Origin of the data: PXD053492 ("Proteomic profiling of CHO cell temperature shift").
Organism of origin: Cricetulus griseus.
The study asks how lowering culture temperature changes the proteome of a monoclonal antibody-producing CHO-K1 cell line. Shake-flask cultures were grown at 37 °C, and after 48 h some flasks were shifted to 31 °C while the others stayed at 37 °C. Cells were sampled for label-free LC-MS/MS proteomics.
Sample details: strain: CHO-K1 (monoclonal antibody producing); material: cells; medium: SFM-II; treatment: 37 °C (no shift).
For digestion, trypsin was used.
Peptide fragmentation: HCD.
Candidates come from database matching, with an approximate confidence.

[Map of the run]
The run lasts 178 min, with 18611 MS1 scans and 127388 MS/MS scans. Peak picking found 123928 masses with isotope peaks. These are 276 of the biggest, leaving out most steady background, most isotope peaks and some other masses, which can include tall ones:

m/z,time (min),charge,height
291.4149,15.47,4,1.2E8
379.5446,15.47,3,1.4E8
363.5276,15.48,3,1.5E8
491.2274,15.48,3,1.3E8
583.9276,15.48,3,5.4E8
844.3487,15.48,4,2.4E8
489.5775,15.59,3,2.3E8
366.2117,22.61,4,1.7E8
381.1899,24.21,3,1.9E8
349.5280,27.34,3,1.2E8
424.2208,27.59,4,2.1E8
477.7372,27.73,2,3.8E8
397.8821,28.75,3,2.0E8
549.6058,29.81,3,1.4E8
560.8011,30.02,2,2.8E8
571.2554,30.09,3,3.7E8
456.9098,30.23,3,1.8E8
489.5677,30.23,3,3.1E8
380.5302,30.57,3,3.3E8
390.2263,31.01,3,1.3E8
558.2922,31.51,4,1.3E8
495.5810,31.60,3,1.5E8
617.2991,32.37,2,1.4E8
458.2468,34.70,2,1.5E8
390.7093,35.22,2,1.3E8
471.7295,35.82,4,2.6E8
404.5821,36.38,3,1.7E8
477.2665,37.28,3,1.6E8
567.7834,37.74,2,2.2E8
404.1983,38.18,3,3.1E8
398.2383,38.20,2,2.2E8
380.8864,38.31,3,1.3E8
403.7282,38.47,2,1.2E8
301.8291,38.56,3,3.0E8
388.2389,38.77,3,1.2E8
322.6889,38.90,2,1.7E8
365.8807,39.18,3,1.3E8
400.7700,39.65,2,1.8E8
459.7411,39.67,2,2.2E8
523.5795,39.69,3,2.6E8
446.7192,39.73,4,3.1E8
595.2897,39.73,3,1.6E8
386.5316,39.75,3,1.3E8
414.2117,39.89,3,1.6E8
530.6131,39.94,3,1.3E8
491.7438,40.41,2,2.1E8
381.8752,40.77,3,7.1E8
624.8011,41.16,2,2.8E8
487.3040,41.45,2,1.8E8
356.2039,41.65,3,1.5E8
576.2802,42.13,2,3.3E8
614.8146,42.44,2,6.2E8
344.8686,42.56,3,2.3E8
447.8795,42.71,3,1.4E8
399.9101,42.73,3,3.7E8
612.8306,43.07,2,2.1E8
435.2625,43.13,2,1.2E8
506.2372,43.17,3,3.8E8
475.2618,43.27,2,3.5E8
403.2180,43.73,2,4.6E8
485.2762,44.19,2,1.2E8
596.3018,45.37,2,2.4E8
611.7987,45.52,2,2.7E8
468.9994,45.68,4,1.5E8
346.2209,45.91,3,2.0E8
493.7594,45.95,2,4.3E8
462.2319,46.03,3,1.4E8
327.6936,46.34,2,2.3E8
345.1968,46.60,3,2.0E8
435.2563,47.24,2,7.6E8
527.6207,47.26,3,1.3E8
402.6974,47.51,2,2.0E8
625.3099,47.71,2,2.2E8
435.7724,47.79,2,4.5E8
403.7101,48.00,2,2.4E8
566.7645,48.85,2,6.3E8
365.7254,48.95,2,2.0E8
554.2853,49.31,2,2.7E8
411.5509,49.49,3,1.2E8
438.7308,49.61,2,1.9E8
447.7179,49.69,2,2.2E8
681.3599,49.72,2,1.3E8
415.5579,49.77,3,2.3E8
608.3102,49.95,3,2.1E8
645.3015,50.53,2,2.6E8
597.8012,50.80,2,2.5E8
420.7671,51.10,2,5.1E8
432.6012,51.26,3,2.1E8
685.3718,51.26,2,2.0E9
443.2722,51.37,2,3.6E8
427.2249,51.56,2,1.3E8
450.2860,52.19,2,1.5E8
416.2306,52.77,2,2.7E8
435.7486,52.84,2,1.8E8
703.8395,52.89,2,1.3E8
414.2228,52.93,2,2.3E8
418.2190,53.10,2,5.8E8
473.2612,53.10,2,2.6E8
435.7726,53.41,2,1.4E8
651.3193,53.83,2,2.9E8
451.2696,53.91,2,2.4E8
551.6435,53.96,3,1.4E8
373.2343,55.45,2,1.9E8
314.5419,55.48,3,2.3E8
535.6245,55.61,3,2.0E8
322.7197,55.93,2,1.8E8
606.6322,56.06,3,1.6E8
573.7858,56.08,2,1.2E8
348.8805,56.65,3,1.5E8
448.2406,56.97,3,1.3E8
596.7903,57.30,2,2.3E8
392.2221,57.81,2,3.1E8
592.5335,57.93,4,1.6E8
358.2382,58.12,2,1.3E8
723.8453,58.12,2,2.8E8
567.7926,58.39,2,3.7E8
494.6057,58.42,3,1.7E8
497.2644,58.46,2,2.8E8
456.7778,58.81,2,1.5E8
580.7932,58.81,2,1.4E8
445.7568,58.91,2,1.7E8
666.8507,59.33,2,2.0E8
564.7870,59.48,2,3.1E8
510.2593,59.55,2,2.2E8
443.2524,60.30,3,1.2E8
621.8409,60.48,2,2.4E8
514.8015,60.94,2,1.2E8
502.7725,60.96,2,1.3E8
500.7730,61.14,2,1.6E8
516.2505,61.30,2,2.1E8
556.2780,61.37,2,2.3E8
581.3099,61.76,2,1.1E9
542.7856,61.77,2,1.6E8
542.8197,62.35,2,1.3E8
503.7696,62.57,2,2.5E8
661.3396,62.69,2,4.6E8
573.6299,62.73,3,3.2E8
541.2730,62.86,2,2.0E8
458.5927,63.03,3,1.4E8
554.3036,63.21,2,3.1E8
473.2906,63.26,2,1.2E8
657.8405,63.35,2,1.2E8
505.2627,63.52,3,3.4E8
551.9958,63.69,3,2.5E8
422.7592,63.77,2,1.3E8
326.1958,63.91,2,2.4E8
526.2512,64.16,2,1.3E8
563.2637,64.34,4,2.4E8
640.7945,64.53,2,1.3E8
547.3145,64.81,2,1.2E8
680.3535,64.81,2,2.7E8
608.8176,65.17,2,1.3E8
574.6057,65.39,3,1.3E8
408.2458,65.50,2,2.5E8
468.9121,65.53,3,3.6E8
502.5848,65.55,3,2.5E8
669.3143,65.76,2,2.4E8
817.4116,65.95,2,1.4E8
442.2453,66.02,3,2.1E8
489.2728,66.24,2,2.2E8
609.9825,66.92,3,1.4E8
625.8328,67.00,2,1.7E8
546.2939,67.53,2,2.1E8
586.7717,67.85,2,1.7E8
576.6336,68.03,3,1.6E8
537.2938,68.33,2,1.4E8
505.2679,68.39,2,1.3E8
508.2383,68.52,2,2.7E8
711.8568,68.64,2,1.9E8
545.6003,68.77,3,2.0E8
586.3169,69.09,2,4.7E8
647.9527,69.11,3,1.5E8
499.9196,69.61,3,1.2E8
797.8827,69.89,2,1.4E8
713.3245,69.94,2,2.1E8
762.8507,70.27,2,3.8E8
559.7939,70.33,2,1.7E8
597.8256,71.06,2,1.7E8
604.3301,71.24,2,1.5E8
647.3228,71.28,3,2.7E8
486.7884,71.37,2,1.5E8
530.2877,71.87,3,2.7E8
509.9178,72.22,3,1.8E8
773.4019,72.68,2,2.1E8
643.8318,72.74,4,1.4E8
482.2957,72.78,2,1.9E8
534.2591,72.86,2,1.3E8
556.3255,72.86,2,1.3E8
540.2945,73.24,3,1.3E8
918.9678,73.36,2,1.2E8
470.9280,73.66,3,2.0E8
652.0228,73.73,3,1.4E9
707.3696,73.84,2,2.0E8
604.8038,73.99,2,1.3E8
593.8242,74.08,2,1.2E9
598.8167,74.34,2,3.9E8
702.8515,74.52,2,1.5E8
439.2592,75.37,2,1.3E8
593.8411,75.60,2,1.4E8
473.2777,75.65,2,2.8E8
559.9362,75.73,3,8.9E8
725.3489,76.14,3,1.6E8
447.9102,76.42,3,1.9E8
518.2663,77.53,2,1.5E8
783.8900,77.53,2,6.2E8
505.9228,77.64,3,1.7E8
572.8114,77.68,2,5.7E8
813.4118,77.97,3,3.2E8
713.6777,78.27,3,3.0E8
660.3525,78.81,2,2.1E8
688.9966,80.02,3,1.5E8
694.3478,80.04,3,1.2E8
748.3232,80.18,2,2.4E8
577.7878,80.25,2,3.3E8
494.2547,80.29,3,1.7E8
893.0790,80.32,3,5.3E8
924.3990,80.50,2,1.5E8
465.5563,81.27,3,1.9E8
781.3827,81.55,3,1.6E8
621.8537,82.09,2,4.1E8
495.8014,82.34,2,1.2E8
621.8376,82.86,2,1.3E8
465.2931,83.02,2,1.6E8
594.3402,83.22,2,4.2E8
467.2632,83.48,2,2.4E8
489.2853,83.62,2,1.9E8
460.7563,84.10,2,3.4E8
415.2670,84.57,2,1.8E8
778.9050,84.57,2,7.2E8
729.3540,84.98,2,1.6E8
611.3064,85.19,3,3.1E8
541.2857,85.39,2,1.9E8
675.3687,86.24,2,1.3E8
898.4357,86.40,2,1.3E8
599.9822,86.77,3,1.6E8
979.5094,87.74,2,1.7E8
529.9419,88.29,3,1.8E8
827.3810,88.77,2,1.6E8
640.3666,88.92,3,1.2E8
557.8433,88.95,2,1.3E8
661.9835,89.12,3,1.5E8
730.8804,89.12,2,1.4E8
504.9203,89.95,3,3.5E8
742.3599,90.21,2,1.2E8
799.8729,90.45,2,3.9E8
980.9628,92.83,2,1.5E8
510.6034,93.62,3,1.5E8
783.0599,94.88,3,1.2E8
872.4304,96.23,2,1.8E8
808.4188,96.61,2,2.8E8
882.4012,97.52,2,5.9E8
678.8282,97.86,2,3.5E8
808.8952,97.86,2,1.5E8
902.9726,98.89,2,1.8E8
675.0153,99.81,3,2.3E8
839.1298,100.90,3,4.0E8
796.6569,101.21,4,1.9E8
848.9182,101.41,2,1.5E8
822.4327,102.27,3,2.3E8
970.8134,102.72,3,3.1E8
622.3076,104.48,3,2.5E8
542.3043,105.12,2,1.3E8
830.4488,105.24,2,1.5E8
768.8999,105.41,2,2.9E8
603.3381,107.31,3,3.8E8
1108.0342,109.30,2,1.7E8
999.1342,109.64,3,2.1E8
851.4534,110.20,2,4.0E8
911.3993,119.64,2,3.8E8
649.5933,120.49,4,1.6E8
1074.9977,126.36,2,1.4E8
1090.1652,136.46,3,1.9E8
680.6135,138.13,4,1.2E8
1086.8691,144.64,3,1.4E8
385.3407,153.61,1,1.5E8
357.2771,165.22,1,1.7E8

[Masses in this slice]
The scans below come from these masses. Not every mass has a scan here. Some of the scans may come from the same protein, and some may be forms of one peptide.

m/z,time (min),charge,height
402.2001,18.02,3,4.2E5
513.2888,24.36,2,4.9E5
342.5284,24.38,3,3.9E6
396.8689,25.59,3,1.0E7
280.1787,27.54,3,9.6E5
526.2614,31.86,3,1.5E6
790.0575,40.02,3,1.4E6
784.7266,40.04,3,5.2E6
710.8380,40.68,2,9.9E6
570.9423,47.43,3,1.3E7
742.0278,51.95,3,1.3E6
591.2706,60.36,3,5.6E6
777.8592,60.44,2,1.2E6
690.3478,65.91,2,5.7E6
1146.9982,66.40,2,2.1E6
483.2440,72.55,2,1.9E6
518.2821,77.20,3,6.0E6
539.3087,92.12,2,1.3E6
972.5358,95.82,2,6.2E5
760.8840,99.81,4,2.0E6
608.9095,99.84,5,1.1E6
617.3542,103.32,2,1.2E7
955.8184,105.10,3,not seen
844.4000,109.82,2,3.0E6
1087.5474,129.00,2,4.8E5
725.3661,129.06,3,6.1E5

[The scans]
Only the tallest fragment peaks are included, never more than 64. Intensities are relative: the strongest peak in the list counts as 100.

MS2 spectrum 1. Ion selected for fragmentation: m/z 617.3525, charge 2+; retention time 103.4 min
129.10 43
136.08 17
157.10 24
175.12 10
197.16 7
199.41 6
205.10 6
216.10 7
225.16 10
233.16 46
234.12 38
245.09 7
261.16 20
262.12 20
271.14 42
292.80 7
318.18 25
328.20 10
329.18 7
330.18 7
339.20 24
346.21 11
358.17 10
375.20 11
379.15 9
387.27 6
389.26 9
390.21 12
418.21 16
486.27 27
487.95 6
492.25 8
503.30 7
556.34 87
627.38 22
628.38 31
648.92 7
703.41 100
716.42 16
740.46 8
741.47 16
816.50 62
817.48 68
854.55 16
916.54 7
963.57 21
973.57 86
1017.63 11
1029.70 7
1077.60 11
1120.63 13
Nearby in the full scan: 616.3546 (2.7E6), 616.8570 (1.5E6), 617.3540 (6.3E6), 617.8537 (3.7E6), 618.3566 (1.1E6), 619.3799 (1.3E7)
Fragment matches: 346.21 -> y3 +QAK | 556.34 -> y5 +PI | 703.41 -> y6 +F | 816.50 -> y7 +L | 963.57 -> y8 +F | 1077.60 -> y9 +N | 157.10 -> b2 +GV | 271.14 -> b3 +N | 418.21 -> b4 +F | 328.20 -> y3-H2O | 329.18 -> y3-NH3 | 129.10 -> a2 | 390.21 -> a4 | 339.20 -> int. PIQ | 375.20 -> int. NFL | 486.27 -> int. FPIQ
Best match: GVNFLFPIQAK (near certain)
Looks chimeric with: IFGVTTLDIVR (2+, m/z 617.36): 175.12 -> y1 | 261.16 -> b2 | 318.18 -> b3 | 387.27 -> y3 | 817.48 -> y7 | 916.54 -> y8 | 973.57 -> y9 | 1120.63 -> y10

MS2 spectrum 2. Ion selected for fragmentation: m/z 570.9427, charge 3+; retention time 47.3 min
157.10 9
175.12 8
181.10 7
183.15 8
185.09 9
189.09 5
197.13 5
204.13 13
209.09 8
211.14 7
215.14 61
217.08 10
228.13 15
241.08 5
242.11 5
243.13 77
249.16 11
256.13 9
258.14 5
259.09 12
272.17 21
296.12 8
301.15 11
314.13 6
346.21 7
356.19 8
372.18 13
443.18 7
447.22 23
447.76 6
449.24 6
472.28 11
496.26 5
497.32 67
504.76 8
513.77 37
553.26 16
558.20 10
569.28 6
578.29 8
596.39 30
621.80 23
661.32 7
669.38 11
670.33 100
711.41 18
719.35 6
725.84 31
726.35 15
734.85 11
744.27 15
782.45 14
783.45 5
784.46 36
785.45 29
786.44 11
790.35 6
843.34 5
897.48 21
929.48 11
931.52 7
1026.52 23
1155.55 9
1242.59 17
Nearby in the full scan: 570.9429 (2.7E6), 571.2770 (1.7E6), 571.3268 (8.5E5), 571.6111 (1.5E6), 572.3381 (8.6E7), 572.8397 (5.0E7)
Fragment matches: 175.12 -> y1 +R | 272.17 -> y2 +P | 497.32 -> y4 +PK | 249.16 -> y4 2+ | 596.39 -> y5 +V | 711.41 -> y6 +D | 782.45 -> y7 +A | 897.48 -> y8 +D | 449.24 -> y8 2+ | 1026.52 -> y9 +E | 513.77 -> y9 2+ | 1155.55 -> y10 +E | 578.29 -> y10 2+ | 1242.59 -> y11 +S | 621.80 -> y11 2+ | 670.33 -> y12 2+ +P | 447.22 -> y12 3+ | 734.85 -> y13 2+ +E | 243.13 -> b2 +IE | 372.18 -> b3 +E | 504.76 -> y9-H2O 2+ | 569.28 -> y10-H2O 2+ | 661.32 -> y12-H2O 2+ | 725.84 -> y13-H2O 2+ | 215.14 -> a2 | 157.10 -> int. PS-CO | 185.09 -> int. PS | 189.09 -> int. SE-CO | 197.13 -> int. VP | 217.08 -> int. SE | 241.08 -> int. EE-H2O | 259.09 -> int. EE | 296.12 -> int. EPS-H2O | 314.13 -> int. EPS | 443.18 -> int. EEPS | 558.20 -> int. PSEED
Best match: IEEPSEEDADVPKPR (near certain)

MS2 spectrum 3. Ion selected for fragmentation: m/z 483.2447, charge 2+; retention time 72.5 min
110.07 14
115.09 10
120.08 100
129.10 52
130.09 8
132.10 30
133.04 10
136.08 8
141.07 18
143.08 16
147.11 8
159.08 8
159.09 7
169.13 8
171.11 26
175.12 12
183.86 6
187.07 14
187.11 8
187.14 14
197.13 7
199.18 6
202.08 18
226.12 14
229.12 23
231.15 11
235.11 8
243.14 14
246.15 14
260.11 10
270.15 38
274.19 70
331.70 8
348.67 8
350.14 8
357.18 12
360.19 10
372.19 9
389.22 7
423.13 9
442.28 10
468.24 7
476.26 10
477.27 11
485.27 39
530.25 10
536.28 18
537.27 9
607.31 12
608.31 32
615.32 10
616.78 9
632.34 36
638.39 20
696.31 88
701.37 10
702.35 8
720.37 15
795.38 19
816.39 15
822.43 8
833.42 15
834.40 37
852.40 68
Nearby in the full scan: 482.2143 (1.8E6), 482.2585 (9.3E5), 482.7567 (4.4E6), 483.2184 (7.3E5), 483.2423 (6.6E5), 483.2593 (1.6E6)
Fragment matches: 175.12 -> y1 +R | 274.19 -> y2 +V | 389.22 -> y3 +D | 536.28 -> y4 +F | 696.31 -> y5 +C[+57.0215] | 348.67 -> y5 2+ | 795.38 -> y6 +V | 852.40 -> y7 +G | 171.11 -> b2 +LG | 372.19 -> y3-NH3 | 834.40 -> y7-H2O | 423.13 -> int. C[+57.0215]FD | 120.08 -> imm(F) | 133.04 -> imm(C(cam))
Best match: LGVC[+57.0215]FDVR (near certain)

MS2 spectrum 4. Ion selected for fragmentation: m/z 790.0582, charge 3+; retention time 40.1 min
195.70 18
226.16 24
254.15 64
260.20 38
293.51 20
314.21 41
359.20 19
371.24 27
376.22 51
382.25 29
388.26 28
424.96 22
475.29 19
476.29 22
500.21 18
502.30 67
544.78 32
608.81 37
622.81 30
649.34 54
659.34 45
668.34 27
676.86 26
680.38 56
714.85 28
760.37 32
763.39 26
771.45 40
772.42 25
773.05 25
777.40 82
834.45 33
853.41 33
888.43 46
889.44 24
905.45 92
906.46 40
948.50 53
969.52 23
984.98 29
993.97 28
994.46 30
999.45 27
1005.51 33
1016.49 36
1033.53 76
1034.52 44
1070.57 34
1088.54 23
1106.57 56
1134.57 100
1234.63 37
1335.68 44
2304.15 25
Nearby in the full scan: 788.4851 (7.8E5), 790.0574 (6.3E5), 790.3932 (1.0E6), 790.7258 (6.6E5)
Fragment matches: 260.20 -> y2 +LK | 388.26 -> y3 +Q | 502.30 -> y4 +N | 649.34 -> y5 +M[+15.9949] | 777.40 -> y6 +Q | 905.45 -> y7 +Q | 1033.53 -> y8 +Q | 1134.57 -> y9 +T | 993.97 -> y20 2+ | 254.15 -> b3 +GPV | 382.25 -> b4 +K | 680.38 -> b8 | 834.45 -> b10 +PG | 948.50 -> b12 +GG | 1005.51 -> b13 +G | 1106.57 -> b14 +T | 1234.63 -> b15 +Q | 1335.68 -> b16 +T | 668.34 -> b16 2+ | 371.24 -> y3-NH3 | 760.37 -> y6-NH3 | 888.43 -> y7-NH3 | 969.52 -> y8-CH4SO | 1016.49 -> y8-NH3 | 1070.57 -> y9-CH4SO | 622.81 -> y10-H2O 2+ | 984.98 -> y20-H2O 2+ | 544.78 -> b14-H2O 2+ | 608.81 -> b15-H2O 2+ | 659.34 -> b16-H2O 2+ | 226.16 -> a3
Best match: GPVKPSGGPGGGGTQTQQQM[+15.9949]NQLK (near certain)

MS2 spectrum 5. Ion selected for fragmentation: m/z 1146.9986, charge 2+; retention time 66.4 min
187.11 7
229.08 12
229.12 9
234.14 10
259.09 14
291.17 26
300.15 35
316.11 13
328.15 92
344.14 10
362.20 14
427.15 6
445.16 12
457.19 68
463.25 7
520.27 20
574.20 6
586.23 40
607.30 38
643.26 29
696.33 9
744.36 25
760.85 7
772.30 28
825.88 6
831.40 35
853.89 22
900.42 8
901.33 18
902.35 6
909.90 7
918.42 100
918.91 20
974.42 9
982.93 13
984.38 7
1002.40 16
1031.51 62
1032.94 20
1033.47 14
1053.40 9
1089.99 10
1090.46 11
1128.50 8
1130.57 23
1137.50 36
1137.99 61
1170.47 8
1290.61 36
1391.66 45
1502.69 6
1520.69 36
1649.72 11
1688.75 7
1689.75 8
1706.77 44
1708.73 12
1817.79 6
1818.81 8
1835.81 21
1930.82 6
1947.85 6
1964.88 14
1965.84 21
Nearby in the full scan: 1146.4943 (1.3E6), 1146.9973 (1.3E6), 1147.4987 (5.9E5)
Fragment matches: 234.14 -> y2 +SK | 291.17 -> y3 +G | 362.20 -> y4 +A | 463.25 -> y5 +T | 520.27 -> y6 +G | 607.30 -> y7 +S | 744.36 -> y8 +H | 831.40 -> y9 +S | 918.42 -> y10 +S | 1031.51 -> y11 +L | 1130.57 -> y12 +V | 1290.61 -> y13 +C[+57.0215] | 1391.66 -> y14 +T | 696.33 -> y14 2+ | 1520.69 -> y15 +E | 760.85 -> y15 2+ | 1649.72 -> y16 +E | 1706.77 -> y17 +G | 853.89 -> y17 2+ | 1835.81 -> y18 +E | 982.93 -> y19 2+ +E | 1089.99 -> y21 2+ +DV | 902.35 -> b8 | 900.42 -> y10-H2O | 1502.69 -> y15-H2O | 1688.75 -> y17-H2O | 1689.75 -> y17-NH3 | 1817.79 -> y18-H2O | 909.90 -> y18-NH3 2+ | 974.42 -> y19-NH3 2+ | 1137.99 -> precursor-H2O 2+ | 229.12 -> int. VE | 259.09 -> int. EE | 316.11 -> int. EEG | 344.14 -> int. DVE | 445.16 -> int. EEGE | 1818.81 -> y18-H2O M+1
Best match: [+43.0058]-ADVEEGEETC[+57.0215]VLSSHSGTAGSK (toss-up)

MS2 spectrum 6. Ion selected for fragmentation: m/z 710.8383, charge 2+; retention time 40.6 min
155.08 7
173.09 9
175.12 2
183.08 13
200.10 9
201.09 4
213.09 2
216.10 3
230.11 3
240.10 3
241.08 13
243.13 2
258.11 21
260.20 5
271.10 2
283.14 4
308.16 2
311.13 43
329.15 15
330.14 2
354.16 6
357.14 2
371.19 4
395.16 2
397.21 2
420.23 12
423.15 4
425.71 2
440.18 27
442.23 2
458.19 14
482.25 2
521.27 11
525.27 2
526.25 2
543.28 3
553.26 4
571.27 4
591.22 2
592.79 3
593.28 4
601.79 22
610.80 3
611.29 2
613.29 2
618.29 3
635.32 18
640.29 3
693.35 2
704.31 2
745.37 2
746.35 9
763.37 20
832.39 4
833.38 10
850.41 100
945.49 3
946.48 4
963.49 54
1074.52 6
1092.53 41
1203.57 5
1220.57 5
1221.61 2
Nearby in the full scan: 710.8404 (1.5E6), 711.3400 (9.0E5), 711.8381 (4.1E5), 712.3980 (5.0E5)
Fragment matches: 260.20 -> y2 +IK | 420.23 -> y3 +C[+57.0215] | 521.27 -> y4 +T | 635.32 -> y5 +N | 763.37 -> y6 +Q | 850.41 -> y7 +S | 963.49 -> y8 +L | 482.25 -> y8 2+ | 1092.53 -> y9 +E | 610.80 -> y10 2+ +Q | 201.09 -> b2 +EA | 329.15 -> b3 +Q | 458.19 -> b4 +E | 571.27 -> b5 +L | 618.29 -> y5-NH3 | 745.37 -> y6-H2O | 746.35 -> y6-NH3 | 832.39 -> y7-H2O | 833.38 -> y7-NH3 | 945.49 -> y8-H2O | 1074.52 -> y9-H2O | 1203.57 -> y10-NH3 | 601.79 -> y10-H2O 2+ | 183.08 -> b2-H2O | 311.13 -> b3-H2O | 440.18 -> b4-H2O | 553.26 -> b5-H2O | 640.29 -> b6-H2O | 173.09 -> a2 | 543.28 -> a5 | 200.10 -> int. AQ | 216.10 -> int. SQ | 230.11 -> int. QE-CO | 240.10 -> int. QE-H2O | 243.13 -> int. EL | 258.11 -> int. QE | 371.19 -> int. QEL | 442.23 -> int. AQEL
Best match: EAQELSQNTC[+57.0215]IK (near certain)

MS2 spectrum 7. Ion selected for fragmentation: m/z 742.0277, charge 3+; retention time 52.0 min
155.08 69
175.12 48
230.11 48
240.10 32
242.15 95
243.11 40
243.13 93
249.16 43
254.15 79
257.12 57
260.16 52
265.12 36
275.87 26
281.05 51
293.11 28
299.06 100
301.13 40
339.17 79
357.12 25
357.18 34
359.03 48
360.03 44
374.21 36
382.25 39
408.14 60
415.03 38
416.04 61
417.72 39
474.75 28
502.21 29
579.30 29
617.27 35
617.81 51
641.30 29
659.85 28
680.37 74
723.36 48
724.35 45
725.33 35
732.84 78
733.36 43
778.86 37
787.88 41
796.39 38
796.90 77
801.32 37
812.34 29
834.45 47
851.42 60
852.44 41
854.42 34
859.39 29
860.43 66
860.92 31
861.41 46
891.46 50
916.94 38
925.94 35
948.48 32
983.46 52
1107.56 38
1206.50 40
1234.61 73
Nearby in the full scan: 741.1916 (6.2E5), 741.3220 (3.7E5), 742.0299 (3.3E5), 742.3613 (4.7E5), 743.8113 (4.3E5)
Relative to scan 4, the neutral mass is about 144.09 Da lighter. The peaks in common include scan 4's b3, b4, b8, b10 and b15.
Fragment matches: 260.16 -> y2 +QL | 374.21 -> y3 +N | 155.08 -> b2 +GP | 254.15 -> b3 +V | 382.25 -> b4 +K | 680.37 -> b8 | 834.45 -> b10 +PG | 417.72 -> b10 2+ | 891.46 -> b11 +G | 948.48 -> b12 +G | 474.75 -> b12 2+ | 1234.61 -> b15 +GTQ | 617.81 -> b15 2+ | 796.39 -> b18 2+ +TQQ | 860.43 -> b19 2+ +Q | 925.94 -> b20 2+ +M | 242.15 -> y2-H2O | 243.13 -> y2-NH3 | 357.18 -> y3-NH3 | 723.36 -> b17-H2O 2+ | 787.88 -> b18-NH3 2+ | 851.42 -> b19-H2O 2+ | 916.94 -> b20-H2O 2+
Best match: GPVKPSGGPGGGGTQTQQQMNQL (near certain)

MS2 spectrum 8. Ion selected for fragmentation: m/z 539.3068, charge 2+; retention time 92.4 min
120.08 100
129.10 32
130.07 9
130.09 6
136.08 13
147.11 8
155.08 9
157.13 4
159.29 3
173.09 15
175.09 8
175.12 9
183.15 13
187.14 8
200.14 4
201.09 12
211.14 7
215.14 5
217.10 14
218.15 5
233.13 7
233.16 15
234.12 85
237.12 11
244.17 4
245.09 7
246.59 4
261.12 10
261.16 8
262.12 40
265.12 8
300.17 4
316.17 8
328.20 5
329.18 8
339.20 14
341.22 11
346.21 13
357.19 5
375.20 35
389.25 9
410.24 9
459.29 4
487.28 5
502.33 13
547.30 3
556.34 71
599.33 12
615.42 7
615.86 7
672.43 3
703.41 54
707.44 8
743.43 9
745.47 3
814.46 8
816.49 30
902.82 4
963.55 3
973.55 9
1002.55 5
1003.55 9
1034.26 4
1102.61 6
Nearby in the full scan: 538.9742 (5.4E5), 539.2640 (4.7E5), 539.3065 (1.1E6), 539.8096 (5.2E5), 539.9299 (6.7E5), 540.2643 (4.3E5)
Compared with scan 1, this peptide measures about 156.09 Da lighter. The peaks in common include scan 1's y3, y5, y6 and y7. Moved by the same mass: scan 1's b4 to 262.12 (b2 here).
Fragment matches: 147.11 -> y1 +K | 218.15 -> y2 +A | 346.21 -> y3 +Q | 459.29 -> y4 +I | 556.34 -> y5 +P | 703.41 -> y6 +F | 816.49 -> y7 +L | 262.12 -> b2 +NF | 375.20 -> b3 +L | 129.10 -> y1-H2O | 130.09 -> y1-NH3 | 200.14 -> y2-H2O | 328.20 -> y3-H2O | 329.18 -> y3-NH3 | 245.09 -> b2-NH3 | 357.19 -> b3-H2O | 234.12 -> a2 | 183.15 -> int. PI-CO | 211.14 -> int. PI | 233.16 -> int. FL-CO | 261.16 -> int. FL | 339.20 -> int. PIQ | 410.24 -> int. PIQA | 120.08 -> imm(F)
Best match: NFLFPIQAK (near certain)

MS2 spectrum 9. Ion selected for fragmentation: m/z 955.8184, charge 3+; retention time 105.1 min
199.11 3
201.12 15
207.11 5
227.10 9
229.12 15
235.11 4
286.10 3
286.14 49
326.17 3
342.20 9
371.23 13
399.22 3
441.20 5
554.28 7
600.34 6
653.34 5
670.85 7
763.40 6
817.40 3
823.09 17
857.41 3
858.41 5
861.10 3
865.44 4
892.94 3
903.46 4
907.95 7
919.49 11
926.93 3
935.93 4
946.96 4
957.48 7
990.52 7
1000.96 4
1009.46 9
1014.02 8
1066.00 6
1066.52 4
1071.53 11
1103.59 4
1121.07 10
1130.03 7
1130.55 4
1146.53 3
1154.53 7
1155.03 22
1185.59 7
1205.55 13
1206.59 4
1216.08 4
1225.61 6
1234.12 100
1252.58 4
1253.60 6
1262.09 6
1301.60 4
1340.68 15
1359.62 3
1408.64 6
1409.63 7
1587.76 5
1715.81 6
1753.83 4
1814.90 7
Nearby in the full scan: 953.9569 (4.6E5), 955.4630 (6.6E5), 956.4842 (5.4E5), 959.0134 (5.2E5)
Fragment matches: 903.46 -> y7 | 1340.68 -> y11 | 670.85 -> y11 2+ | 1587.76 -> y13 +SC[+57.0215] | 1715.81 -> y14 +Q | 858.41 -> y14 2+ | 1814.90 -> y15 +V | 907.95 -> y15 2+ | 957.48 -> y16 2+ +V | 1014.02 -> y17 2+ +L | 1071.53 -> y18 2+ +D | 1121.07 -> y19 2+ +V | 1185.59 -> y20 2+ +E | 1234.12 -> y21 2+ +P | 286.14 -> b3 +GLD | 399.22 -> b4 +I | 1225.61 -> y21-NH3 2+ | 1130.55 -> b21-H2O 2+ | 371.23 -> a4 | 199.11 -> int. PE-CO | 201.12 -> int. LD-CO | 227.10 -> int. PE | 229.12 -> int. LD | 326.17 -> int. DIP | 342.20 -> int. LDI | 441.20 -> int. PEVD | 554.28 -> int. PEVDL
Best match: GLDIPEVDLVVQSC[+57.0215]PPKDVESYIHR (near certain)

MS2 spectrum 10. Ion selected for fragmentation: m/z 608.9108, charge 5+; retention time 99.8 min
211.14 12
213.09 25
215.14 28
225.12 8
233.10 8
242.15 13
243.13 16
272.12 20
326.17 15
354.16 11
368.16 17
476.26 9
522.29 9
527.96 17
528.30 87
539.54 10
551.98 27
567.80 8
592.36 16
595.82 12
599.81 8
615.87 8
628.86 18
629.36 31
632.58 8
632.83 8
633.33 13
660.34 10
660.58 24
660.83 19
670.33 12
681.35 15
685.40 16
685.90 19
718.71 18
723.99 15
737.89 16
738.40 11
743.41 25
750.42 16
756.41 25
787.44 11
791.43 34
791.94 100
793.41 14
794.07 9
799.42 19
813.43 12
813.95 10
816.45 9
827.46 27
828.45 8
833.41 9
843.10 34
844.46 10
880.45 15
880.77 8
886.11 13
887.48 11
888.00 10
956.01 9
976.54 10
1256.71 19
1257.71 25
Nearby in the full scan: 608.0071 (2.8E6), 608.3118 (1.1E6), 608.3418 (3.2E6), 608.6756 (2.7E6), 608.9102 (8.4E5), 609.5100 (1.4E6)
Fragment matches: 681.35 -> y11 2+ | 737.89 -> y12 2+ +I | 787.44 -> y13 2+ +V | 887.48 -> y15 2+ +SL | 956.01 -> y16 2+ +H | 718.71 -> y18 3+ +NE | 756.41 -> y19 3+ +L | 799.42 -> y20 3+ +E | 843.10 -> y21 3+ +M | 886.11 -> y22 3+ +E | 272.12 -> b3 +AAE
Best match: AAELEMELNEHSLVIDTLKEVDETRR (very likely)

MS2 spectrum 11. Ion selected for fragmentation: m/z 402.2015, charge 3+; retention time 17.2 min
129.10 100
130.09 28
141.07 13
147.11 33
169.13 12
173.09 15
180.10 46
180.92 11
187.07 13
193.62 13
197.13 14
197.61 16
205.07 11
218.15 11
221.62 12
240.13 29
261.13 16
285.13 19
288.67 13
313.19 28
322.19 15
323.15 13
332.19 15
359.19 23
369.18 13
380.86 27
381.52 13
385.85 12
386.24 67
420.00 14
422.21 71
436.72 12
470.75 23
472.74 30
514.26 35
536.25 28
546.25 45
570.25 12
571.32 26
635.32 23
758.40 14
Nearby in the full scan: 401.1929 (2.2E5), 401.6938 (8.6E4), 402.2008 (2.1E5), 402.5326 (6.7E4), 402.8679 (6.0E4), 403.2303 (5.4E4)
Fragment matches: 147.11 -> y1 +K | 218.15 -> y2 +A | 386.24 -> y4 +PA | 193.62 -> y4 2+ | 322.19 -> y6 2+ +EK | 758.40 -> y7 +D | 472.74 -> y9 2+ +GE | 546.25 -> y10 2+ +M[+15.9949] | 261.13 -> b2 +LM[+15.9949] | 129.10 -> y1-H2O | 130.09 -> y1-NH3 | 313.19 -> y6-H2O 2+ | 514.26 -> y10-CH4SO 2+ | 197.13 -> b2-CH4SO | 240.13 -> int. PAA
Best match: LM[+15.9949]GEDEKPAAK (near certain)

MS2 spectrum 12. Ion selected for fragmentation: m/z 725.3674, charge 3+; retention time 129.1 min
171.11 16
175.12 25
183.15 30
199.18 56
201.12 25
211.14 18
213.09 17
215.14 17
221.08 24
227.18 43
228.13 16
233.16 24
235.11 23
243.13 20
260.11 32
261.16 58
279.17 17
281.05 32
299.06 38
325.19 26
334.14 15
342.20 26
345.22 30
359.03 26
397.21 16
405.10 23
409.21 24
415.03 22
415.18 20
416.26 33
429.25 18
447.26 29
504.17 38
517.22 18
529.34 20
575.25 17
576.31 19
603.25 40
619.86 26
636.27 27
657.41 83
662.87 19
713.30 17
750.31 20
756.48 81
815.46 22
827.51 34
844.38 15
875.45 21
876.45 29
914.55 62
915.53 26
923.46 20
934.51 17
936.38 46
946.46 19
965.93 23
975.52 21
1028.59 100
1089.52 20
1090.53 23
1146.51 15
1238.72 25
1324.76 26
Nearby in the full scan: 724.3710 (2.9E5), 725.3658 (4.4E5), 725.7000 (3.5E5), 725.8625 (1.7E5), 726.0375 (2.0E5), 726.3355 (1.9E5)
Fragment matches: 175.12 -> y1 +R | 345.22 -> y3 +GL | 416.26 -> y4 +A | 529.34 -> y5 +L | 657.41 -> y6 +Q | 756.48 -> y7 +V | 827.51 -> y8 +A | 914.55 -> y9 +S | 1028.59 -> y10 +N | 1238.72 -> y12 +PL | 619.86 -> y12 2+ | 260.11 -> b2 +VC[+57.0215] | 504.17 -> b4 +ED | 603.25 -> b5 +V | 750.31 -> b6 +F | 936.38 -> b8 +AD | 1146.51 -> b10 +PL | 575.25 -> a5 | 325.19 -> int. PLN | 334.14 -> int. FAD | 397.21 -> int. ADPL
Best match: VC[+57.0215]EDVFADPLNSAVQLAGLR (near certain)

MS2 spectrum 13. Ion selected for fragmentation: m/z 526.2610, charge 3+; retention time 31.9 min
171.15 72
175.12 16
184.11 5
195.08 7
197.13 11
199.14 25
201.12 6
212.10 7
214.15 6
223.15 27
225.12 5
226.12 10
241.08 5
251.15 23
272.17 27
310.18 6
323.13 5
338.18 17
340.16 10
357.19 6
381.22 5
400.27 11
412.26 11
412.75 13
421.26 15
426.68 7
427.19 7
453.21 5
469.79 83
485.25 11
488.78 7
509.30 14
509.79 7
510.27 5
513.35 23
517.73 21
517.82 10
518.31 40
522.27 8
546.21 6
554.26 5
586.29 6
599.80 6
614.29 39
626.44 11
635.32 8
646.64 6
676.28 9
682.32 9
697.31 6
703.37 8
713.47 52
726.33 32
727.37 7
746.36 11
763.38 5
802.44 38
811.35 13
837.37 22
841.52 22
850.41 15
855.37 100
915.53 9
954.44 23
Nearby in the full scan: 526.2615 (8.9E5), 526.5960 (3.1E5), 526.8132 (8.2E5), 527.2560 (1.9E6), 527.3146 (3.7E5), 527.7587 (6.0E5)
Compared with scan 6, the neutral mass is about 156.10 Da heavier. Shared peaks include that scan's y5, y6 and y7. Moved by the same mass: scan 6's b2 to 357.19 (b3 here), b3 to 485.25 (b4 here), b4 to 614.29 (b5 here), b5 to 727.37 (b6 here).
Fragment matches: 635.32 -> y5 | 763.38 -> y6 +Q | 850.41 -> y7 +S | 357.19 -> b3 +REA | 485.25 -> b4 +Q | 614.29 -> b5 +E | 727.37 -> b6 +L | 746.36 -> y6-NH3 | 340.16 -> b3-NH3 | 586.29 -> a5
Best match: REAQELSQNTC[+57.0215]IK (very likely)
Looks chimeric with: NPQSILKPR (2+, m/z 526.81): 175.12 -> y1 | 212.10 -> b2 | 272.17 -> y2 | 400.27 -> y3 | 427.19 -> b4 | 513.35 -> y4 | 626.44 -> y5 | 713.47 -> y6 | 841.52 -> y7

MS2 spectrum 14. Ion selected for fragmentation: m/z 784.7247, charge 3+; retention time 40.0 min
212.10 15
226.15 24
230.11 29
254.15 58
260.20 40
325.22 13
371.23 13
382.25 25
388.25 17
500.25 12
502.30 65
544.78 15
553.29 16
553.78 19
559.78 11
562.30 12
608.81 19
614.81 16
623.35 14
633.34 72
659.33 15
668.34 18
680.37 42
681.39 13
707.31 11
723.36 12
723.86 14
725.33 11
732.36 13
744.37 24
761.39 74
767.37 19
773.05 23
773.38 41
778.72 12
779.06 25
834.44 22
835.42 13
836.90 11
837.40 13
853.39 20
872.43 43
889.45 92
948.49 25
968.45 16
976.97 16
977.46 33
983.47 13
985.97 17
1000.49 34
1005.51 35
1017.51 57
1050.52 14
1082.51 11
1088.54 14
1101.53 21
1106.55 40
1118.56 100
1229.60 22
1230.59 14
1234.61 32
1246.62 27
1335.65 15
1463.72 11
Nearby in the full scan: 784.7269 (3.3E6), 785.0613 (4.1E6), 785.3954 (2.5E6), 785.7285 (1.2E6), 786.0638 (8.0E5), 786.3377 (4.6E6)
Against scan 4, the neutral mass is about 16.00 Da lighter. Shared peaks include scan 4's b12, b13, b14, b15, b16 2+, y2, y3 and y4. Moved by the same mass: that scan's y5 to 633.34, y6 to 761.39, y7 to 889.45, y8 to 1017.51, y9 to 1118.56.
Fragment matches: 260.20 -> y2 +LK | 388.25 -> y3 +Q | 502.30 -> y4 +N | 633.34 -> y5 +M | 761.39 -> y6 +Q | 889.45 -> y7 +Q | 1017.51 -> y8 +Q | 1118.56 -> y9 +T | 559.78 -> y9 2+ | 1246.62 -> y10 +Q | 836.90 -> y16 2+ | 985.97 -> y20 2+ | 254.15 -> b3 +GPV | 382.25 -> b4 +K | 623.35 -> b7 +PSG | 680.37 -> b8 +G | 834.44 -> b10 +PG | 948.49 -> b12 +GG | 1005.51 -> b13 +G | 1106.55 -> b14 +T | 553.78 -> b14 2+ | 1234.61 -> b15 +Q | 668.34 -> b16 2+ +T | 1463.72 -> b17 +Q | 732.36 -> b17 2+ | 371.23 -> y3-NH3 | 744.37 -> y6-NH3 | 872.43 -> y7-NH3 | 1000.49 -> y8-NH3 | 1101.53 -> y9-NH3 | 1229.60 -> y10-NH3 | 614.81 -> y10-H2O 2+ | 977.46 -> y20-NH3 2+ | 1088.54 -> b14-H2O | 544.78 -> b14-H2O 2+ | 608.81 -> b15-H2O 2+ | 659.33 -> b16-H2O 2+ | 723.36 -> b17-H2O 2+ | 723.86 -> b17-NH3 2+ | 226.15 -> a3 | 778.72 -> precursor-H2O 3+ | 779.06 -> precursor-NH3 3+ | 212.10 -> int. GGP | 230.11 -> int. TQ | 325.22 -> int. PVK | 837.40 -> y16 2+ M+1
Best match: GPVKPSGGPGGGGTQTQQQMNQLK (near certain)

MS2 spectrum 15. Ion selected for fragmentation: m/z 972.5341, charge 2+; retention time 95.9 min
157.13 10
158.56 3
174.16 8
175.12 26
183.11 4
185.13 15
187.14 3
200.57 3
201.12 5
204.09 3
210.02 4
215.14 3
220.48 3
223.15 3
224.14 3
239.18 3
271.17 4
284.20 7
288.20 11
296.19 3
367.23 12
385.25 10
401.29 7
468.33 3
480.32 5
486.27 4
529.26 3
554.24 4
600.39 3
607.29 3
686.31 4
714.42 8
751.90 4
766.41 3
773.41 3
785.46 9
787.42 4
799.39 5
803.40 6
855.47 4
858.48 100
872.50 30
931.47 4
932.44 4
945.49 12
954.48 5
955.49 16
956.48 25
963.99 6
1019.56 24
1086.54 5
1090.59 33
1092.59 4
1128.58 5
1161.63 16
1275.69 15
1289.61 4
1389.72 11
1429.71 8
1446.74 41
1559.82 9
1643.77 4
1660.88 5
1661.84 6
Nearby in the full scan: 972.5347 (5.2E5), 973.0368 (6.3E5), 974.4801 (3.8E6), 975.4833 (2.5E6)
Fragment matches: 175.12 -> y1 +R | 288.20 -> y2 +I | 401.29 -> y3 +I | 600.39 -> y5 +QA | 714.42 -> y6 +N | 785.46 -> y7 +A | 872.50 -> y8 +S | 1019.56 -> y9 +F | 1090.59 -> y10 +A | 1161.63 -> y11 +A | 1275.69 -> y12 +N | 1389.72 -> y13 +N | 1446.74 -> y14 +G | 1559.82 -> y15 +L | 1660.88 -> y16 +T | 185.13 -> b2 +AL | 284.20 -> b3 +V | 385.25 -> b4 +T | 271.17 -> y2-NH3 | 855.47 -> y8-NH3 | 1429.71 -> y14-NH3 | 367.23 -> b4-H2O | 480.32 -> b5-H2O | 766.41 -> b8-NH3 | 157.13 -> a2 | 183.11 -> int. VT-H2O | 187.14 -> int. TL-CO | 201.12 -> int. VT | 215.14 -> int. TL
Best match: ALVTLGNNAAFSANQAIIR (near certain)

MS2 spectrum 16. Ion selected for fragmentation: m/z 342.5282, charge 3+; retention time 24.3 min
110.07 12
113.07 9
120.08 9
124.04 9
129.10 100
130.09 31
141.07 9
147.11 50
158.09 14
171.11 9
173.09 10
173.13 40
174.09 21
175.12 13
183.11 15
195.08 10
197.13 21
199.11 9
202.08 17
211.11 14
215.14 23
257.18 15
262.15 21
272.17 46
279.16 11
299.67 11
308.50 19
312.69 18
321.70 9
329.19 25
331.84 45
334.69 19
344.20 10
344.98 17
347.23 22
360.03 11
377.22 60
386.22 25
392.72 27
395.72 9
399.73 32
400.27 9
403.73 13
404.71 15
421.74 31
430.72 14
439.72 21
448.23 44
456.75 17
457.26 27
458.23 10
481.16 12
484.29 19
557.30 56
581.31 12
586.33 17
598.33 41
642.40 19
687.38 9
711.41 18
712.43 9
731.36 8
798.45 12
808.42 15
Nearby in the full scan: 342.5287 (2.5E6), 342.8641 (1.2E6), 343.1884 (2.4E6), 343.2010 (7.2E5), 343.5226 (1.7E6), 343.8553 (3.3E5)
Fragment matches: 147.11 -> y1 +K | 347.23 -> y3 +SI | 484.29 -> y4 +H | 598.33 -> y5 +N | 299.67 -> y5 2+ | 711.41 -> y6 +L | 798.45 -> y7 +S | 399.73 -> y7 2+ | 456.75 -> y8 2+ +N | 129.10 -> y1-H2O | 130.09 -> y1-NH3 | 581.31 -> y5-NH3 | 448.23 -> y8-NH3 2+ | 211.11 -> b2-NH3 | 110.07 -> imm(H)
Best match: INSLNHSIK (near certain)
Looks chimeric with: ELPTKEPGR (3+, m/z 342.86): 175.12 -> y1 | 329.19 -> y3 | 458.23 -> y4 | 586.33 -> y5 | 687.38 -> y6

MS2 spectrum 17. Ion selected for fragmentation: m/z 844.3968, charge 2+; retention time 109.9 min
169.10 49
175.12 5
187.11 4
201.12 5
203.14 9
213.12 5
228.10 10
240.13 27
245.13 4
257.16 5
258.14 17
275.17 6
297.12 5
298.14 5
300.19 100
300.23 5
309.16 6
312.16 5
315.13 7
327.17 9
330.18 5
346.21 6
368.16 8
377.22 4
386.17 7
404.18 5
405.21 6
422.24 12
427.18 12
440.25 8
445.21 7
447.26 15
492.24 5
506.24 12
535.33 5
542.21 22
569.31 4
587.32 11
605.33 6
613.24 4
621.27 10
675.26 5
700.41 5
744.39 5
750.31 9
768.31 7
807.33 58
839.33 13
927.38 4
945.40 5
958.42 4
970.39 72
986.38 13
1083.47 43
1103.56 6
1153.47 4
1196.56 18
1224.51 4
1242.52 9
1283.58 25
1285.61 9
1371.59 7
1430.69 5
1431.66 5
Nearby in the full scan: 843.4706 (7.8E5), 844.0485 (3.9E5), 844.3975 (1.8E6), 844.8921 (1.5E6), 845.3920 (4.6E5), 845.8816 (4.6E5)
Fragment matches: 275.17 -> y2 +QK | 346.21 -> y3 +A | 506.24 -> y4 +C[+57.0215] | 621.27 -> y5 +D | 750.31 -> y6 +E | 807.33 -> y7 +G | 970.39 -> y8 +Y | 1083.47 -> y9 +L | 1196.56 -> y10 +L | 1283.58 -> y11 +S | 258.14 -> b3 +GSL | 405.21 -> b4 +F | 492.24 -> b5 +S | 605.33 -> b6 +L | 257.16 -> y2-H2O | 240.13 -> b3-H2O | 587.32 -> b6-H2O | 700.41 -> b7-H2O | 201.12 -> int. SL | 447.26 -> int. LLYG
Best match: GSLFSLLYGEDC[+57.0215]AQK (near certain)

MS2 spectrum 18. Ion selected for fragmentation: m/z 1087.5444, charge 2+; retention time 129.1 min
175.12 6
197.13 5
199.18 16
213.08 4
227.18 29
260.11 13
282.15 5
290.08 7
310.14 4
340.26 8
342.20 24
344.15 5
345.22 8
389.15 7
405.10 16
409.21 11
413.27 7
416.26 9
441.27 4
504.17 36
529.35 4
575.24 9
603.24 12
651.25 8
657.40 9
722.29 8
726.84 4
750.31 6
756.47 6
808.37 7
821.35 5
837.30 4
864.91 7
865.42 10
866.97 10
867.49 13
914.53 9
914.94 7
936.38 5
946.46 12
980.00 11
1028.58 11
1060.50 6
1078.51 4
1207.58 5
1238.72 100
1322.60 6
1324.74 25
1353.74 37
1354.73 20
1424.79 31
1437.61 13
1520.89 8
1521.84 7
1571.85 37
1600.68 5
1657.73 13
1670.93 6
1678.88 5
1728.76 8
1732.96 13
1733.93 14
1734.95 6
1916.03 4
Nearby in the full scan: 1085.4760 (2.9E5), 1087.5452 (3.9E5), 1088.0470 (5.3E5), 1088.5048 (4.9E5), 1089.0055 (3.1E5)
Same neutral mass as scan 12, at another charge and at about the same time. Recurring here: scan 12's y3, y4, y5, y6, y7, y9, y10 and y12.
Fragment matches: 175.12 -> y1 +R | 345.22 -> y3 +GL | 416.26 -> y4 +A | 529.35 -> y5 +L | 657.40 -> y6 +Q | 756.47 -> y7 +V | 914.53 -> y9 +SA | 1028.58 -> y10 +N | 1238.72 -> y12 +PL | 1353.74 -> y13 +D | 1424.79 -> y14 +A | 1571.85 -> y15 +F | 1670.93 -> y16 +V | 260.11 -> b2 +VC[+57.0215] | 389.15 -> b3 +E | 504.17 -> b4 +D | 603.24 -> b5 +V | 750.31 -> b6 +F | 821.35 -> b7 +A | 936.38 -> b8 +D | 575.24 -> a5 | 213.08 -> int. DP | 290.08 -> int. C[+57.0215]E | 344.15 -> int. EDV | 405.10 -> int. C[+57.0215]ED
Best match: VC[+57.0215]EDVFADPLNSAVQLAGLR (near certain)

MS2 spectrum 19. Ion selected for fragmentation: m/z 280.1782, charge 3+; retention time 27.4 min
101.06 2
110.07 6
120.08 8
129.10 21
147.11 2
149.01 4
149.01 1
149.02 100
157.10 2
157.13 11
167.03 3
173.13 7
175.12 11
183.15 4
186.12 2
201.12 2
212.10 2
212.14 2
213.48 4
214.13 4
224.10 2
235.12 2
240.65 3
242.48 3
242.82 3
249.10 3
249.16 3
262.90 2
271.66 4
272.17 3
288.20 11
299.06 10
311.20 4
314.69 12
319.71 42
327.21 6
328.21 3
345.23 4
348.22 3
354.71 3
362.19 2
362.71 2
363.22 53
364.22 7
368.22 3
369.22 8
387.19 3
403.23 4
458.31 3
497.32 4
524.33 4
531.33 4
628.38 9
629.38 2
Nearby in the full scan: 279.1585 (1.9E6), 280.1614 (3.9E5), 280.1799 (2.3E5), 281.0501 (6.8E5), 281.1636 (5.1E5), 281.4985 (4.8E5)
Fragment matches: 175.12 -> y1 +R | 288.20 -> y2 +L | 403.23 -> y3 +D | 531.33 -> y4 +K | 628.38 -> y5 +P | 314.69 -> y5 2+ | 363.22 -> y6 2+ +P | 242.48 -> y6 3+ | 354.71 -> y6-NH3 2+ | 183.15 -> a2
Best match: LPPKDLR (very likely)

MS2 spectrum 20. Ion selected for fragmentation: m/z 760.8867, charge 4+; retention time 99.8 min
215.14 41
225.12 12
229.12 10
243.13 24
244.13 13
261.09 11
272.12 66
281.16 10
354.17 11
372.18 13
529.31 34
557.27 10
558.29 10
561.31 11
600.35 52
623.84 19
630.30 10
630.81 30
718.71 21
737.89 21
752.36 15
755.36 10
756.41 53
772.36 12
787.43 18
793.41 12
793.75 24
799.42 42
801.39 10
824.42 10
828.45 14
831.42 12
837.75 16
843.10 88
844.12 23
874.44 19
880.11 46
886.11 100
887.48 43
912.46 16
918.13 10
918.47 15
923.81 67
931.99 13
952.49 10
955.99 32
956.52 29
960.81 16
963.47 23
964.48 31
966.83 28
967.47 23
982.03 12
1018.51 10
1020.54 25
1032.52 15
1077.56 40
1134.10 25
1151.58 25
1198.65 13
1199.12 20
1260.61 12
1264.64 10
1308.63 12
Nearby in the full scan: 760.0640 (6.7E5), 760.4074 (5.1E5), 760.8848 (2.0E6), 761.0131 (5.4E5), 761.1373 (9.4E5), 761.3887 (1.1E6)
Same neutral mass as scan 10, in a different charge state and at about the same time. The peaks in common include scan 10's y12 2+, y13 2+, y15 2+, y18 3+, y19 3+, y20 3+, y21 3+ and y22 3+.
Fragment matches: 561.31 -> y4 | 281.16 -> y4 2+ | 623.84 -> y10 2+ | 737.89 -> y12 2+ +ID | 787.43 -> y13 2+ +V | 887.48 -> y15 2+ +SL | 1020.54 -> y17 2+ +EH | 1077.56 -> y18 2+ +N | 718.71 -> y18 3+ | 1134.10 -> y19 2+ +L | 756.41 -> y19 3+ | 799.42 -> y20 3+ +E | 843.10 -> y21 3+ +M | 886.11 -> y22 3+ +E | 923.81 -> y23 3+ +L | 966.83 -> y24 3+ +E | 272.12 -> b3 +AAE | 831.42 -> b15-H2O 2+ | 244.13 -> a3 | 215.14 -> int. TL | 225.12 -> int. EL-H2O | 229.12 -> int. ID | 243.13 -> int. EL | 261.09 -> int. EM
Best match: AAELEMELNEHSLVIDTLKEVDETRR (near certain)

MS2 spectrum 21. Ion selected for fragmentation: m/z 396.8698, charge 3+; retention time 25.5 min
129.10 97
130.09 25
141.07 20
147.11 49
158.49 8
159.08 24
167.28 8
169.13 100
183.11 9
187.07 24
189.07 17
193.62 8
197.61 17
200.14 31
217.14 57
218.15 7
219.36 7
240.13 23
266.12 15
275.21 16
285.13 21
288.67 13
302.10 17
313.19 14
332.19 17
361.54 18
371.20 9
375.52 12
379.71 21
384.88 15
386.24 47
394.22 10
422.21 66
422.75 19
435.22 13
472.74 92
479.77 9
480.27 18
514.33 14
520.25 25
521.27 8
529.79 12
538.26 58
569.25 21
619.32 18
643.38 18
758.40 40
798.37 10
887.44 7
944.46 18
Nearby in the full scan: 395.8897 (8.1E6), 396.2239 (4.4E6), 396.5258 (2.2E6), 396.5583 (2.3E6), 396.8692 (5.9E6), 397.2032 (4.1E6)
Against scan 11, this peptide measures about 16.00 Da lighter. Recurring here: scan 11's y1, y2, y4, y4 2+, y7 and y9 2+. Moved by the same mass, divided by the ion's charge: scan 11's y10 2+ to 538.26.
Fragment matches: 147.11 -> y1 +K | 218.15 -> y2 +A | 386.24 -> y4 +PA | 193.62 -> y4 2+ | 514.33 -> y5 +K | 643.38 -> y6 +E | 758.40 -> y7 +D | 379.71 -> y7 2+ | 887.44 -> y8 +E | 944.46 -> y9 +G | 472.74 -> y9 2+ | 538.26 -> y10 2+ +M | 129.10 -> y1-H2O | 130.09 -> y1-NH3 | 200.14 -> y2-H2O | 313.19 -> y6-H2O 2+ | 435.22 -> y8-H2O 2+ | 217.14 -> a2 | 240.13 -> int. PAA | 302.10 -> int. GED
Best match: LMGEDEKPAAK (near certain)

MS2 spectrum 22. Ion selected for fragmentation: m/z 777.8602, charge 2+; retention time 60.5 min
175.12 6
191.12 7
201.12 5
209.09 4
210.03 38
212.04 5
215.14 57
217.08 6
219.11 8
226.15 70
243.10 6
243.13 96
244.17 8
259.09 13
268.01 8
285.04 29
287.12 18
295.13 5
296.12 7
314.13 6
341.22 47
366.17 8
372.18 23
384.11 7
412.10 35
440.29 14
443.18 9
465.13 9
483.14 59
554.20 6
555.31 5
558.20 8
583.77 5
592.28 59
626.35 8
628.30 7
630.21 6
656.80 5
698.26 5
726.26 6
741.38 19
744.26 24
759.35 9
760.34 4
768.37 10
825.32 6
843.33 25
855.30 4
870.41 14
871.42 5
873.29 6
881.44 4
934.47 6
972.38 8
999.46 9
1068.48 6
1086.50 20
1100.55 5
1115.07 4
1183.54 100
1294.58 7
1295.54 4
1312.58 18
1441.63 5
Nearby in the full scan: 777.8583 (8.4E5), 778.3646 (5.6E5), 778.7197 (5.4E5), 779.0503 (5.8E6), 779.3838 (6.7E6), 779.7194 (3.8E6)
Against scan 2, this peptide measures about 156.10 Da lighter. Recurring here: that scan's b2 and b3. Moved by the same mass: scan 2's y4 to 341.22 (y3 here), y5 to 440.29 (y4 here), y6 to 555.31 (y5 here), y7 to 626.35 (y6 here), y8 to 741.38 (y7 here).
Fragment matches: 244.17 -> y2 +KP | 341.22 -> y3 +P | 440.29 -> y4 +V | 555.31 -> y5 +D | 626.35 -> y6 +A | 741.38 -> y7 +D | 870.41 -> y8 +E | 999.46 -> y9 +E | 1086.50 -> y10 +S | 1183.54 -> y11 +P | 592.28 -> y11 2+ | 1312.58 -> y12 +E | 656.80 -> y12 2+ | 1441.63 -> y13 +E | 243.13 -> b2 +IE | 372.18 -> b3 +E | 226.15 -> y2-H2O | 1068.48 -> y10-H2O | 583.77 -> y11-NH3 2+ | 1294.58 -> y12-H2O | 215.14 -> a2 | 217.08 -> int. SE | 259.09 -> int. EE | 296.12 -> int. EPS-H2O | 314.13 -> int. EPS | 443.18 -> int. EEPS | 558.20 -> int. PSEED
Best match: IEEPSEEDADVPKP (near certain)

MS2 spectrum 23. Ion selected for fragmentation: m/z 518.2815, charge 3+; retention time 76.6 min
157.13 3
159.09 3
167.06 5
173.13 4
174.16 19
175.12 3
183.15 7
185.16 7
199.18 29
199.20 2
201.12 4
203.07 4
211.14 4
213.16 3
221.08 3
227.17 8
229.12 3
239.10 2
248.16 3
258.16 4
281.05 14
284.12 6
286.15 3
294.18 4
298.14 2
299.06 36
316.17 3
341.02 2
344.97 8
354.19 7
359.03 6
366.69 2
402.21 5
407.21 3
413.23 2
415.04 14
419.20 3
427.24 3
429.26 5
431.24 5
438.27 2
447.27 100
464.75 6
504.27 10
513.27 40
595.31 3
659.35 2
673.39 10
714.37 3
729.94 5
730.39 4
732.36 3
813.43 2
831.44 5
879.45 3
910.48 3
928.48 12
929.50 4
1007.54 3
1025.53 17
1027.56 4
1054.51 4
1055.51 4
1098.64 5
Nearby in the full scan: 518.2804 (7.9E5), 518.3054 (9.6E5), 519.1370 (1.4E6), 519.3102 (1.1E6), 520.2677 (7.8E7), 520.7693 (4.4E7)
Fragment matches: 294.18 -> y2 +FK | 431.24 -> y3 +H | 659.35 -> y5 +ID | 730.39 -> y6 +A | 831.44 -> y7 +T | 928.48 -> y8 +P | 464.75 -> y8 2+ | 1025.53 -> y9 +P | 513.27 -> y9 2+ | 227.17 -> b2 +LL | 413.23 -> y3-H2O | 813.43 -> y7-H2O | 407.21 -> y7-H2O 2+ | 910.48 -> y8-H2O | 1007.54 -> y9-H2O | 504.27 -> y9-H2O 2+ | 199.18 -> a2 | 595.31 -> int. PPTAID
Best match: LLDSVPPTAIDHFK (near certain)

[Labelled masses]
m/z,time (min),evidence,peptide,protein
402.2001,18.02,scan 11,LM[+15.9949]GEDEKPAAK,Pfdn2
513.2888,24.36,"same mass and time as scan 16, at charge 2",INSLNHSIK,Armc10
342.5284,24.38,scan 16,INSLNHSIK,Armc10
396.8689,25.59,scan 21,LMGEDEKPAAK,Pfdn2
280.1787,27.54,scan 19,LPPKDLR,Ddx6
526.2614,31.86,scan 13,REAQELSQNTC[+57.0215]IK,Nucleolar RNA helicase 2 (A0A8C2MB35)
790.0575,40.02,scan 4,GPVKPSGGPGGGGTQTQQQM[+15.9949]NQLK,Ddx6
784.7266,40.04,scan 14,GPVKPSGGPGGGGTQTQQQMNQLK,Ddx6
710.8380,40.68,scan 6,EAQELSQNTC[+57.0215]IK,Nucleolar RNA helicase 2 (A0A8C2MB35)
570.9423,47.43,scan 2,IEEPSEEDADVPKPR,Nucleolar RNA helicase 2 (A0A8C2MB35)
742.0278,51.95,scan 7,GPVKPSGGPGGGGTQTQQQMNQL,Ddx6
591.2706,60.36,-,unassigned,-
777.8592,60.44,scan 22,IEEPSEEDADVPKP,Nucleolar RNA helicase 2 (A0A8C2MB35)
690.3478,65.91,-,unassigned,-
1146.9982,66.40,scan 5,[+43.0058]-ADVEEGEETC[+57.0215]VLSSHSGTAGSK (uncertain),"Rnf7, if the peptide is right"
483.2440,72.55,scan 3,LGVC[+57.0215]FDVR,Nucleolar RNA helicase 2 (A0A8C2MB35)
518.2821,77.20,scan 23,LLDSVPPTAIDHFK,Nucleolar RNA helicase 2 (A0A8C2MB35)
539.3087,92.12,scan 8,NFLFPIQAK,Nucleolar RNA helicase 2 (A0A8C2MB35)
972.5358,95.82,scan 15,ALVTLGNNAAFSANQAIIR,Armc10
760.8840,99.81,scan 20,AAELEMELNEHSLVIDTLKEVDETRR,Pfdn2
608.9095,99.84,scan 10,AAELEMELNEHSLVIDTLKEVDETRR,Pfdn2
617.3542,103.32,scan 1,GVNFLFPIQAK,Nucleolar RNA helicase 2 (A0A8C2MB35)
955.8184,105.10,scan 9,GLDIPEVDLVVQSC[+57.0215]PPKDVESYIHR,Nucleolar RNA helicase 2 (A0A8C2MB35)
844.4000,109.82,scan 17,GSLFSLLYGEDC[+57.0215]AQK,Armc10
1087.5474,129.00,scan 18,VC[+57.0215]EDVFADPLNSAVQLAGLR,Armc10
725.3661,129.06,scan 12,VC[+57.0215]EDVFADPLNSAVQLAGLR,Armc10

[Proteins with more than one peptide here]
- Scans 1, 2, 3, 6, 8, 9, 13, 22 and 23: 9 peptides of Nucleolar RNA helicase 2 (LOC100774208, A0A8C2MB35). These scans cover residues 112-126, 200-210, 444-456, 495-519, 577-590 and 674-681 of its 772 residues.
- Scans 4, 7, 14 and 19: 3 peptides of Probable ATP-dependent RNA helicase DDX6 (Ddx6, G3I5T3). These scans cover residues 23-46 and 78-84 of its 483 residues.
- Scans 10, 11, 20 and 21: 2 peptides of Prefoldin subunit 2 (Pfdn2, A0A061I3N6). These scans cover residues 44-69 and 126-136 of its 154 residues.
- Scans 12, 15, 16, 17 and 18: 4 peptides of Armadillo repeat containing 10 (Armc10, A0A8C2MY30). These scans cover residues 80-98, 110-118, 145-164 and 269-283 of its 306 residues.